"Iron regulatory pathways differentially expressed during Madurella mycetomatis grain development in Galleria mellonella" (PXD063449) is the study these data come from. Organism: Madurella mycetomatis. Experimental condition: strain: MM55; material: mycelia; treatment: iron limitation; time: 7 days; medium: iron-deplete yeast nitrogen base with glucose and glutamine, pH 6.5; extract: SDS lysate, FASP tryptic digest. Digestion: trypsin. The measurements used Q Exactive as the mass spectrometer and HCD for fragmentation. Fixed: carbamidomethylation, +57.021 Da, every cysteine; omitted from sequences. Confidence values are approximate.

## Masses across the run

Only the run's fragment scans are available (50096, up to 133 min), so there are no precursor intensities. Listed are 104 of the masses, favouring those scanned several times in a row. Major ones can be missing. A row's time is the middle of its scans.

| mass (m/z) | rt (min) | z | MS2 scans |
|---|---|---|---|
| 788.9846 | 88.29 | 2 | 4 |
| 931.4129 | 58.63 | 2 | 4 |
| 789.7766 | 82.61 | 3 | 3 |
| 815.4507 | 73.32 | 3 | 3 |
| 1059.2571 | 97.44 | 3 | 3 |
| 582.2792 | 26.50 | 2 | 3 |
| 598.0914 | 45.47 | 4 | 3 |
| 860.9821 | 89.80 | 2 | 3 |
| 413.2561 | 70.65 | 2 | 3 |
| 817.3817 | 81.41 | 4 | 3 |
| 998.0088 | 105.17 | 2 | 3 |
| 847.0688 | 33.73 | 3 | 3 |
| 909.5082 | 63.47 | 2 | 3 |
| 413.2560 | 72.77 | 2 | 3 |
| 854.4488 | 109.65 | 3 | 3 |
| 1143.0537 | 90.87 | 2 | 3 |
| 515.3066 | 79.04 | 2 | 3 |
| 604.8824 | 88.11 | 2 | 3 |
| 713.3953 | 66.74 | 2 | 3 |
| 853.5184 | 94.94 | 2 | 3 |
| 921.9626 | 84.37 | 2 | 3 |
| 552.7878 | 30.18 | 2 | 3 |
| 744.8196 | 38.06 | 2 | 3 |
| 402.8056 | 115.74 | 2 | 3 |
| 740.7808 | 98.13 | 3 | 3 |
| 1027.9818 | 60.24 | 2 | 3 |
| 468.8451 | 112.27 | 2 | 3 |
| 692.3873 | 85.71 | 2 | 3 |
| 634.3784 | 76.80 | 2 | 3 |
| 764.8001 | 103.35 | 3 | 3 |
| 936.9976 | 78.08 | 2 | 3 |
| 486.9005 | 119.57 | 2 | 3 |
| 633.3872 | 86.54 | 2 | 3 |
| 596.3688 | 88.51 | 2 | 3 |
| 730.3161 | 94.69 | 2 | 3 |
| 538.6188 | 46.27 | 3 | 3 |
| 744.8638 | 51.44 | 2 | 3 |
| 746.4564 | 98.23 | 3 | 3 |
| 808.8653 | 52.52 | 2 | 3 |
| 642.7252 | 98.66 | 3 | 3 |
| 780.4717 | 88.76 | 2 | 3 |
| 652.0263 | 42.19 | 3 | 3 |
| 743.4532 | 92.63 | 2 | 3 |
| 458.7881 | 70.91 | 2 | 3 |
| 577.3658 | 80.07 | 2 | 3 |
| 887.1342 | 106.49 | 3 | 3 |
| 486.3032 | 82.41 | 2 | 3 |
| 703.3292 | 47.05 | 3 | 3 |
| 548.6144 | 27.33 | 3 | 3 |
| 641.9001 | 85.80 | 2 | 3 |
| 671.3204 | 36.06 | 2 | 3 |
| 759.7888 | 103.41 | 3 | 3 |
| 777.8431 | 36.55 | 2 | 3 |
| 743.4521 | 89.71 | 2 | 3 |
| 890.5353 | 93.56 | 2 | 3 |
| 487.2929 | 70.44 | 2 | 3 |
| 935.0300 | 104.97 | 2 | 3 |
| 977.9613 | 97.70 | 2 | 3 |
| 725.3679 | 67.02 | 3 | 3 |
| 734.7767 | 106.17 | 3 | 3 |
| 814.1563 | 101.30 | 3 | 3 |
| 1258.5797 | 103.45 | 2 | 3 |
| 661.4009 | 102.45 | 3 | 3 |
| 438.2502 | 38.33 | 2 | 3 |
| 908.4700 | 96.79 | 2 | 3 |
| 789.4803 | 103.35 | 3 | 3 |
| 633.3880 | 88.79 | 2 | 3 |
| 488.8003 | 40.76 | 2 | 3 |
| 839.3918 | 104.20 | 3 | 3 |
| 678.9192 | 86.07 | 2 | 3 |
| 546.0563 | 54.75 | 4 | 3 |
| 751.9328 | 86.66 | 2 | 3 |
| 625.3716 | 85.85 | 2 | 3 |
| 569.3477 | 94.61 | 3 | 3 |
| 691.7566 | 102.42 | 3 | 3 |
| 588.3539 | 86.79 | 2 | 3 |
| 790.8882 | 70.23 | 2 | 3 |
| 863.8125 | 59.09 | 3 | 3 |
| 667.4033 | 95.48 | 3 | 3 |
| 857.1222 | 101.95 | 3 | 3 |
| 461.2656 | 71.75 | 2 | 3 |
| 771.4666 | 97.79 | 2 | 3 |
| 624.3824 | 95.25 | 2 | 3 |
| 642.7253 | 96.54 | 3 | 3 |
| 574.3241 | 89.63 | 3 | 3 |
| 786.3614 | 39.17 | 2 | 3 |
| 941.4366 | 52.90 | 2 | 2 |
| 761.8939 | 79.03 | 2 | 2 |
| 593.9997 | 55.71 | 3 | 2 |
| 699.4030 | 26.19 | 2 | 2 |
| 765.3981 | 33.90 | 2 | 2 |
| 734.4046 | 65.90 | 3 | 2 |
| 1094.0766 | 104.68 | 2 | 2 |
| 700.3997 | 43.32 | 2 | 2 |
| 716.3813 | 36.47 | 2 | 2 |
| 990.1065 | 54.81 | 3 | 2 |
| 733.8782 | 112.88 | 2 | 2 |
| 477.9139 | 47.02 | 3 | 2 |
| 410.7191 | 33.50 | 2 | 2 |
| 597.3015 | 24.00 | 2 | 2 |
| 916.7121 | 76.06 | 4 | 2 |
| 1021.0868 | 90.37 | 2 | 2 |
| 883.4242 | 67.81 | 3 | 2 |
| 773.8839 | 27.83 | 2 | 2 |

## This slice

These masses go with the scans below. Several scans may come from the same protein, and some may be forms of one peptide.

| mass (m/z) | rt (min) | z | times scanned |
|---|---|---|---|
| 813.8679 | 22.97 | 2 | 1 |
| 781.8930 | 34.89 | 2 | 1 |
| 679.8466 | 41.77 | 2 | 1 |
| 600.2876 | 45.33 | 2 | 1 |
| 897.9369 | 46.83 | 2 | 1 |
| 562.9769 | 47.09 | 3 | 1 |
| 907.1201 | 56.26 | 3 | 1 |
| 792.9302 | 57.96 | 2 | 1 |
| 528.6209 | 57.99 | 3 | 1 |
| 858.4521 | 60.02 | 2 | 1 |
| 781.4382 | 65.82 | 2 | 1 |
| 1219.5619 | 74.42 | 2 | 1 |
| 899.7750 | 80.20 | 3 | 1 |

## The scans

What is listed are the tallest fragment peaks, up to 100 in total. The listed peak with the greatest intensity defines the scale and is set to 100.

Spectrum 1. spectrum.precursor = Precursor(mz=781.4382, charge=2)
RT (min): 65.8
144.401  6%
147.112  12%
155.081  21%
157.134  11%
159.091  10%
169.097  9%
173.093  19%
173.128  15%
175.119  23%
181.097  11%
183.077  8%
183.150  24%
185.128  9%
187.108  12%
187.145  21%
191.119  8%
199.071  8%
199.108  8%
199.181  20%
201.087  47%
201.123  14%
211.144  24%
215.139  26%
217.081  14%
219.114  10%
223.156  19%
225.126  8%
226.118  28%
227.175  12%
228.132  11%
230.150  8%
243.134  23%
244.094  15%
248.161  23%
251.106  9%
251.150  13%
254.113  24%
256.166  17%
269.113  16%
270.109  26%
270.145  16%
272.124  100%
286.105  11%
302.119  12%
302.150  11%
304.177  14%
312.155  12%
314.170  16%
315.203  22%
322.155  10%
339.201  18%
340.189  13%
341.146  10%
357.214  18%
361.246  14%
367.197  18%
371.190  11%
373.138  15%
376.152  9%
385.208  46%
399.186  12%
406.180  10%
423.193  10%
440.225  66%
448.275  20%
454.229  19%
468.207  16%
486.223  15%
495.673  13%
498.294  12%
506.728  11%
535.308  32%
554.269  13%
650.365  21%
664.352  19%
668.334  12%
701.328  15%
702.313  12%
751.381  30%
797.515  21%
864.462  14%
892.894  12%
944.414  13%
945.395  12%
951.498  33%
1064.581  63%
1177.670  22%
Call: EAALILSLSESSITK
Estimated probability: 99%
Alternatives: none found
Protein: Mitochondrial import inner membrane translocase subunit TIM14 (MMYC01_202275, A0A175W8W2)
Identified fragments:
147.11 → y1
173.09 → a2
183.08 → b2-H2O
201.09 → b2
230.15 → y2-H2O
248.16 → y2
254.11 → b3-H2O
256.17 → internal AAL
272.12 → b3
357.21 → a4
361.25 → y3
367.20 → b4-H2O
385.21 → b4
448.28 → y4
498.29 → b5
535.31 → y5
664.35 → y6
751.38 → y7
864.46 → y8
951.50 → y9
1064.58 → y10
1177.67 → y11

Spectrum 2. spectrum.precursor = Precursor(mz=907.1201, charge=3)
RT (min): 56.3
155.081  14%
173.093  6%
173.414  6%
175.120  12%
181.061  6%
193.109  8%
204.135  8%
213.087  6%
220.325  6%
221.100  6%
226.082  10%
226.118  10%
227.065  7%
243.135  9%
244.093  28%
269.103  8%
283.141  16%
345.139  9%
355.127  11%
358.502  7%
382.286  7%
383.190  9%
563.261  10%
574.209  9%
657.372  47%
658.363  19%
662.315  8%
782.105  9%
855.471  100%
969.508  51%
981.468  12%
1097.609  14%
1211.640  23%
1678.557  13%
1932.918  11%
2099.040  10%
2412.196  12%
Call: ATQDQLTTLEMEFNKNPTPTANVR
Estimated probability: 90%
Alternatives: none found
Protein: Homeobox protein HOY1 (MMYC01_206269, A0A175W615)
Identified fragments:
155.08 → b2-H2O
173.09 → b2
175.12 → y1
243.14 → internal LE
244.09 → internal QD
283.14 → b3-H2O
345.14 → internal TQD
657.37 → y6
855.47 → y8
969.51 → y9
981.47 → b17(2+)
1097.61 → y10
1211.64 → y11

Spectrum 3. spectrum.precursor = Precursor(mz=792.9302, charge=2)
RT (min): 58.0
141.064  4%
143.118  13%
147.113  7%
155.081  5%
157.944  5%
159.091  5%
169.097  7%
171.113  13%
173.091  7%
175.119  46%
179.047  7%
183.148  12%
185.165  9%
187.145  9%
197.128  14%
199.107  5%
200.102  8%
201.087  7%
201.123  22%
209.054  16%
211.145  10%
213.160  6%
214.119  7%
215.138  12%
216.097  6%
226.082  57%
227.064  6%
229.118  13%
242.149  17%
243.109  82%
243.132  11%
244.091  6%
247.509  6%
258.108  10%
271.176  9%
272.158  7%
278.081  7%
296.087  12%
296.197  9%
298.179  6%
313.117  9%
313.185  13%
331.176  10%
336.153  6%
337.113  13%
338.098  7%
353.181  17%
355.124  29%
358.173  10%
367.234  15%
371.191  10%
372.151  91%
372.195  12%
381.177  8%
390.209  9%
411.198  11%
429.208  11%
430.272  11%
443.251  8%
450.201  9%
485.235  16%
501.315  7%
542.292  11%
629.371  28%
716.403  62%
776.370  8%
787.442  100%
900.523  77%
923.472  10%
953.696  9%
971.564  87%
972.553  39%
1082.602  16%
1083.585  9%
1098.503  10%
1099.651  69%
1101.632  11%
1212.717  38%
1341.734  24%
Call: NQELQALASGAAAAIR with an M+1 precursor
Estimated probability: 99%
Alternatives: none found
Protein: Metallocarboxypeptidase A (MMYC01_204232, A0A175W8T9)
Identified fragments:
175.12 → y1
200.10 → internal QA
214.12 → internal AAA
215.14 → internal EL-CO
216.10 → internal ASG
226.08 → b2-NH3
242.15 → internal LQ
243.11 → b2
243.13 → internal EL
258.11 → internal QE
271.18 → y2-NH3
272.16 → internal LAS
313.19 → internal LQA
353.18 → internal QEL-H2O
355.12 → b3-NH3
371.19 → internal QEL
372.15 → b3
430.27 → y4
485.24 → b4
501.32 → y5
629.37 → y7
716.40 → y8
787.44 → y9
900.52 → y10
971.56 → y11
1082.60 → y12-NH3
1212.72 → y13
1341.73 → y14

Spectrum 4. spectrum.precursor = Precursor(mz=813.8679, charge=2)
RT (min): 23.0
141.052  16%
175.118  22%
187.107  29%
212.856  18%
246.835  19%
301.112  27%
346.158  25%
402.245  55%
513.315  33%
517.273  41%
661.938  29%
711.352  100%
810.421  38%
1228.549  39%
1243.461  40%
Call: (-17.03)-QTVSGSNCVGHDINR
Estimated probability: 90%
Alternatives: none found
Protein: Metallocarboxypeptidase A (MMYC01_204232, A0A175W8T9)
Identified fragments:
175.12 → y1
187.11 → internal VS
402.25 → y3
517.27 → y4
711.35 → y6
810.42 → y7
1228.55 → y11

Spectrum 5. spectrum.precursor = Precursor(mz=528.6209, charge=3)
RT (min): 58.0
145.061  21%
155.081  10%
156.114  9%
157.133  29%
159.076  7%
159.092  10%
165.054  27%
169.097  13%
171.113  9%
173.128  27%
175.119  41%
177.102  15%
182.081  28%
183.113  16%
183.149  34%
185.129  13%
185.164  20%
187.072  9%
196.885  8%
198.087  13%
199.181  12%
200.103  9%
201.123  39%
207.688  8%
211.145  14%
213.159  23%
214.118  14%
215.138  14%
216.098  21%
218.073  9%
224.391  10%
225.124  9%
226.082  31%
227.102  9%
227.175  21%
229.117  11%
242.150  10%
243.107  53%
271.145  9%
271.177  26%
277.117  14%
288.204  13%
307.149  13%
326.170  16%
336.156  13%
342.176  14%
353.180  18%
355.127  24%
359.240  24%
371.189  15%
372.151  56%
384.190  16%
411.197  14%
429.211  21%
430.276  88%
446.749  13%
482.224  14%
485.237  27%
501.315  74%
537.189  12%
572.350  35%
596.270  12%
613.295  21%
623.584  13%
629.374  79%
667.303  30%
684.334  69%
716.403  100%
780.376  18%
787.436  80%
Call: NQELQALASGAAAAIR
Estimated probability: 99%
Alternatives: none found
Protein: Metallocarboxypeptidase A (MMYC01_204232, A0A175W8T9)
Identified fragments:
145.06 → internal SG
157.13 → internal AL-CO
159.08 → internal AS
175.12 → y1
185.13 → internal AL
198.09 → internal ASG-H2O
200.10 → internal QA
214.12 → internal AAA
216.10 → internal ASG
226.08 → b2-NH3
242.15 → internal LQ
243.11 → b2
271.18 → y2-NH3
288.20 → y2
355.13 → b3-NH3
359.24 → y3
372.15 → b3
430.28 → y4
485.24 → b4
501.32 → y5
572.35 → y6
596.27 → b5-NH3
613.30 → b5
629.37 → y7
667.30 → b6-NH3
684.33 → b6
716.40 → y8
787.44 → y9

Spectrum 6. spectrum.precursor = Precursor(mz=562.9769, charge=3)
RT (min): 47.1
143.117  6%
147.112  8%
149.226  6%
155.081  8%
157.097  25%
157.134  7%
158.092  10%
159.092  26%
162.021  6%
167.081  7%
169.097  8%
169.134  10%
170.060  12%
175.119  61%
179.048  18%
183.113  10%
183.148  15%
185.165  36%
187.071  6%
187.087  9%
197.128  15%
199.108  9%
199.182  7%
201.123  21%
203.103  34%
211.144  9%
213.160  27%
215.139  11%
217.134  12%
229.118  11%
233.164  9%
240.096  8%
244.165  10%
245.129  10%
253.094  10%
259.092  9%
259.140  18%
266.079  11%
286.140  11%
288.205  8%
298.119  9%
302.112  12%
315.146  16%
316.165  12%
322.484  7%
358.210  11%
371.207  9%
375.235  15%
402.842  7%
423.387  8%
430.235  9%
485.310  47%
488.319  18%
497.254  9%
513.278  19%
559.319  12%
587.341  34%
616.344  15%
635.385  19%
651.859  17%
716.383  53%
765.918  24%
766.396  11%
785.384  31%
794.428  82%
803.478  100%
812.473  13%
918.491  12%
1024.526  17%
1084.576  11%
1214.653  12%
Call: VGVEEVRDPAFLVTR
Estimated probability: 99%
Alternatives: none found
Protein: U3 small nucleolar ribonucleoprotein protein IMP3 (MMYC01_203239, A0A175W749)
Identified fragments:
157.10 → b2
158.09 → y1-NH3
169.10 → internal PA
175.12 → y1
183.11 → internal VT-H2O
185.17 → internal LV-CO
201.12 → internal VT
213.16 → internal LV
229.12 → internal VE
259.09 → internal EE
259.14 → y2-NH3
286.14 → internal GVE
316.17 → internal PAF
358.21 → y3-NH3
371.21 → internal VRD
375.24 → y3
488.32 → y4
587.34 → y10(2+)
635.39 → y5
651.86 → y11(2+)
716.38 → y12(2+)
765.92 → y13(2+)
794.43 → y14(2+)
803.48 → y7

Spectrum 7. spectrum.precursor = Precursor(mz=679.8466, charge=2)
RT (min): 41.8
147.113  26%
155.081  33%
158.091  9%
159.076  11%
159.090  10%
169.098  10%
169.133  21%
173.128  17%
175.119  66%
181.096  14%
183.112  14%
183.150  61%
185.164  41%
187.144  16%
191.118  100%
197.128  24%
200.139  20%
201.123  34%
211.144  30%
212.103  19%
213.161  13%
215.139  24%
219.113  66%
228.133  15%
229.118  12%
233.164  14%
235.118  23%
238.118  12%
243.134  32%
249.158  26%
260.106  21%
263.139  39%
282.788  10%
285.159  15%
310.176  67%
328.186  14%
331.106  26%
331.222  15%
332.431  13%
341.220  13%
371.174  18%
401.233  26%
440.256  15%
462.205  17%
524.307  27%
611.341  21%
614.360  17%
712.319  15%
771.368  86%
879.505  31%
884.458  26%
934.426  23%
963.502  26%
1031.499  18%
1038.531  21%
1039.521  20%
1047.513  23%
Call: FATGPICSTIYK with an M+1 precursor
Estimated probability: 99%
Alternatives: none found
Protein: Metallocarboxypeptidase A (MMYC01_204232, A0A175W8T9)
Identified fragments:
147.11 → y1
191.12 → a2
219.11 → b2
310.18 → y2
371.17 → internal PIC
462.21 → internal ICST
524.31 → y4
611.34 → y5
771.37 → y6
884.46 → y7
963.50 → y8-H2O
1038.53 → y9

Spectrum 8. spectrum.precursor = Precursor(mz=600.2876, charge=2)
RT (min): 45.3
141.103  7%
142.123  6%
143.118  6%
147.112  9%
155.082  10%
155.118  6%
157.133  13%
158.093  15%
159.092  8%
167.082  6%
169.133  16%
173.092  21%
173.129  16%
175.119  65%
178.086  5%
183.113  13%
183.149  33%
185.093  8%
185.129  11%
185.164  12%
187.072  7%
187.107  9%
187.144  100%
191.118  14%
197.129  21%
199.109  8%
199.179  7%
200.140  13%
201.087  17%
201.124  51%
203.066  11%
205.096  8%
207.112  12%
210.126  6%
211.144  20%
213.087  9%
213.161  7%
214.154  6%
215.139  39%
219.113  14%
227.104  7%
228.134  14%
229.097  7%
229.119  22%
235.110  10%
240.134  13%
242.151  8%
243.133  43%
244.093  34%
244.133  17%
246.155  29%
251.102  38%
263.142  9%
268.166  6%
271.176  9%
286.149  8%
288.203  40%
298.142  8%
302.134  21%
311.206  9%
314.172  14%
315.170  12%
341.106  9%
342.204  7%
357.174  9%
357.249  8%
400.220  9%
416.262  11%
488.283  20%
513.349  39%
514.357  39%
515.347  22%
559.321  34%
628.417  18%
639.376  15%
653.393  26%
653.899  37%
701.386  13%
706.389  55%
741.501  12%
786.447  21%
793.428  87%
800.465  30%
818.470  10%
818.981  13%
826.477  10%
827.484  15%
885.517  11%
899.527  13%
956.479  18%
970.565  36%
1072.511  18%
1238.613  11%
Call: GADYSFAAELR
Estimated probability: 99%
Alternatives: none found
Protein: Metallocarboxypeptidase A (MMYC01_204232, A0A175W8T9)
Identified fragments:
158.09 → y1-NH3
175.12 → y1
244.09 → b3
271.18 → y2-NH3
288.20 → y2
314.17 → internal AEL
400.22 → y3-NH3
488.28 → y4
559.32 → y5
706.39 → y6
793.43 → y7
956.48 → y8

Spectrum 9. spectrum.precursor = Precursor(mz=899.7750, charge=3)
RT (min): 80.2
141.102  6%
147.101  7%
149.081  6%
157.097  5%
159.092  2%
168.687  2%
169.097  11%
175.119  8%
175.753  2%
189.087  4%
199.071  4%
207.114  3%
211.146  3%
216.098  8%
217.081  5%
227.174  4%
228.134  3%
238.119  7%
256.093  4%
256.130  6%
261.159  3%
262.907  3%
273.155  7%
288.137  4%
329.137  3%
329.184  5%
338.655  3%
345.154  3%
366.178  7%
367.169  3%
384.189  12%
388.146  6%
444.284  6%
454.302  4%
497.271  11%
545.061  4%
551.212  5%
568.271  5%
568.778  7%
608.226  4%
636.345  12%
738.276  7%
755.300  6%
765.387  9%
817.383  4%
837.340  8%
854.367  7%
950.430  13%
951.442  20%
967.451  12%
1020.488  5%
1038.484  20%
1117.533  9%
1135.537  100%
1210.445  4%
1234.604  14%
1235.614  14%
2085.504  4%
Call: DTGNYGFVLPASQIVPSGEEAYAGVR
Estimated probability: 99%
Alternatives: none found
Protein: Metallocarboxypeptidase A (MMYC01_204232, A0A175W8T9)
Identified fragments:
141.10 → internal PA-CO
157.10 → internal GV
169.10 → internal PA
175.12 → y1
189.09 → a2
199.07 → b2-H2O
211.15 → internal LP
216.10 → internal SQ
217.08 → b2
228.13 → internal AGV
238.12 → internal PAS-H2O
256.09 → b3-H2O
256.13 → internal PAS
329.18 → internal SQI
384.19 → internal PASQ
388.15 → b4
497.27 → internal PASQI
551.21 → b5
568.27 → y11(2+)
608.23 → b6
636.35 → y6
738.28 → b7-NH3
755.30 → b7
765.39 → y7
837.34 → b8-NH3
854.37 → b8
950.43 → b9-NH3
951.44 → y9
967.45 → b9
1038.48 → y10
1117.53 → b11-H2O
1135.54 → b11
1234.60 → y12
1235.61 → y12+i

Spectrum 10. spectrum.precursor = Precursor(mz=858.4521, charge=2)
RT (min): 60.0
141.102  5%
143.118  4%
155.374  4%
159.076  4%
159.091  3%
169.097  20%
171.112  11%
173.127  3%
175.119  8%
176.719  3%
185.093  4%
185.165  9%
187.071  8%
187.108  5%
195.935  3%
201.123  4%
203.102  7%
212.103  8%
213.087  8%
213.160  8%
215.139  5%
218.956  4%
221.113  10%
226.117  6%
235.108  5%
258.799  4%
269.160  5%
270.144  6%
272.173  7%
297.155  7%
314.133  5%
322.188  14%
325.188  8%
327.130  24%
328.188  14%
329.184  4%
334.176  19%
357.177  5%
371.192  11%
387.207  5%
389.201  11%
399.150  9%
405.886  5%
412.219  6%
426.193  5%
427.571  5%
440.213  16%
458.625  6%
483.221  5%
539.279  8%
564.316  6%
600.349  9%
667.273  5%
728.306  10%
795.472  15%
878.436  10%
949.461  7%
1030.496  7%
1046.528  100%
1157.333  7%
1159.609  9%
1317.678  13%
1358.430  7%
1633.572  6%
Call: LVDAGTLPAGAGELEFR
Estimated probability: 99%
Alternatives: none found
Protein: Beta-cyclopiazonate dehydrogenase (MMYC01_207140, A0A175VZR5)
Identified fragments:
175.12 → y1
185.17 → a2
213.16 → b2
226.12 → internal PAG
297.16 → internal PAGA
322.19 → y2
328.19 → b3
371.19 → internal AGEL
483.22 → internal PAGAGE
539.28 → b6-H2O
564.32 → y4
878.44 → y8
1046.53 → y10
1159.61 → y11
1317.68 → y13

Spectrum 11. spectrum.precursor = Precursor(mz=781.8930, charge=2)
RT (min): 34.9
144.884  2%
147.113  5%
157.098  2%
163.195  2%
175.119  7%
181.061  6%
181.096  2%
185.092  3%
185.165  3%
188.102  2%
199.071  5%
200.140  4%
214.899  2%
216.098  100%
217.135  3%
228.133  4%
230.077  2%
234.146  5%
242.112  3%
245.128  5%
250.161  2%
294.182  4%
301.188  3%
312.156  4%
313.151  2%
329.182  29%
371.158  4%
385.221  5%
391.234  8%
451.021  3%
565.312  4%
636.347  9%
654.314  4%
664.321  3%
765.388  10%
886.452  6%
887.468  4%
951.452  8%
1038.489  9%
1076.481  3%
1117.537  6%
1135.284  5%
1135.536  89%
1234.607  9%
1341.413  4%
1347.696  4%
Against scan 9, the neutral mass is about 1134.53 Da lighter. Recurring here: scan 9's y1, y6, y7, y9, y10 and y12.
Call: SQIVPSGEEAYAGVR
Estimated probability: 99%
Alternatives: none found
Protein: Metallocarboxypeptidase A (MMYC01_204232, A0A175W8T9)
Identified fragments:
157.10 → internal GV
175.12 → y1
185.09 → internal PS
188.10 → a2
199.07 → b2-NH3
216.10 → b2
228.13 → internal AGV
242.11 → internal PSG
301.19 → a3
312.16 → b3-NH3
329.18 → b3
371.16 → internal PSGE
385.22 → y4-NH3
565.31 → y5
636.35 → y6
765.39 → y7
951.45 → y9
1038.49 → y10
1117.54 → y11-H2O
1135.54 → y11
1234.61 → y12
1347.70 → y13

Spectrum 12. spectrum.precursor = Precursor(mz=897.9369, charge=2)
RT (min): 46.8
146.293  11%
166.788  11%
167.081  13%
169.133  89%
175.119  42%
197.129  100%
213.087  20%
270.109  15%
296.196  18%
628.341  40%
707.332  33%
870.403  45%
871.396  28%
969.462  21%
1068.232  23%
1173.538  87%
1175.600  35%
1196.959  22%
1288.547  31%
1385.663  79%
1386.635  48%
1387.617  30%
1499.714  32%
Call: PVVNPDGFVYSQTTDR
Estimated probability: 90%
Alternatives: none found
Protein: Metallocarboxypeptidase A (MMYC01_204232, A0A175W8T9)
Identified fragments:
169.13 → a2
175.12 → y1
197.13 → b2
213.09 → internal PD
270.11 → internal PDG
296.20 → b3
707.33 → y6
870.40 → y7
969.46 → y8

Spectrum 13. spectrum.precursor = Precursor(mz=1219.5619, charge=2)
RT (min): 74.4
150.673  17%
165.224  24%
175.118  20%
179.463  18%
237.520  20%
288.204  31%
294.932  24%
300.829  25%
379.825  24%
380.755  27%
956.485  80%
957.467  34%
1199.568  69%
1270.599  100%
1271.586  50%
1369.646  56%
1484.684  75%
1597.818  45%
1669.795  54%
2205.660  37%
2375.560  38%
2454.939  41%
Call: TSGGSTDYAIDVAGADYSFAAELR with an M+1 precursor
Estimated probability: 90%
Alternatives: none found
Protein: Metallocarboxypeptidase A (MMYC01_204232, A0A175W8T9)
Identified fragments:
175.12 → y1
288.20 → y2
956.49 → y8
1199.57 → y11
1270.60 → y12
1484.68 → y14

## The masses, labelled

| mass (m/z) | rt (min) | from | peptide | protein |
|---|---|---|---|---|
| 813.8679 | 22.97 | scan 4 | (-17.03)-QTVSGSNCVGHDINR | Metallocarboxypeptidase A (A0A175W8T9) |
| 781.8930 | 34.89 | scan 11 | SQIVPSGEEAYAGVR | Metallocarboxypeptidase A (A0A175W8T9) |
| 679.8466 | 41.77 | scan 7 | FATGPICSTIYK with an M+1 precursor | Metallocarboxypeptidase A (A0A175W8T9) |
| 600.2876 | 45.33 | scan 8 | GADYSFAAELR | Metallocarboxypeptidase A (A0A175W8T9) |
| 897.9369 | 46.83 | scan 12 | PVVNPDGFVYSQTTDR | Metallocarboxypeptidase A (A0A175W8T9) |
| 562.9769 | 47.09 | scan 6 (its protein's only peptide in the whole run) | VGVEEVRDPAFLVTR | U3 small nucleolar ribonucleoprotein protein IMP3 (A0A175W749) (rests on one peptide) |
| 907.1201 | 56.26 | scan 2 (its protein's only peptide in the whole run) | ATQDQLTTLEMEFNKNPTPTANVR | Homeobox protein HOY1 (A0A175W615) (rests on one peptide) |
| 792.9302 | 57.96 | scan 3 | NQELQALASGAAAAIR with an M+1 precursor | Metallocarboxypeptidase A (A0A175W8T9) |
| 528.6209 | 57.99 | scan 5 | NQELQALASGAAAAIR | Metallocarboxypeptidase A (A0A175W8T9) |
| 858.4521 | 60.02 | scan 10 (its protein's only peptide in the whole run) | LVDAGTLPAGAGELEFR | Beta-cyclopiazonate dehydrogenase (A0A175VZR5) (rests on one peptide) |
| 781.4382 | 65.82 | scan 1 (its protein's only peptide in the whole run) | EAALILSLSESSITK | Mitochondrial import inner membrane translocase subunit TIM14 (A0A175W8W2) (rests on one peptide) |
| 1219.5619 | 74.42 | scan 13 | TSGGSTDYAIDVAGADYSFAAELR with an M+1 precursor | Metallocarboxypeptidase A (A0A175W8T9) |
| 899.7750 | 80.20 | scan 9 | DTGNYGFVLPASQIVPSGEEAYAGVR | Metallocarboxypeptidase A (A0A175W8T9) |

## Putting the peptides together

- Scans 3, 4, 5, 7, 8, 9, 11, 12 and 13: 8 peptides of Metallocarboxypeptidase A (MMYC01_204232, A0A175W8T9). These scans cover residues 218-233, 240-254, 330-345 and 352-413 of its 420 residues.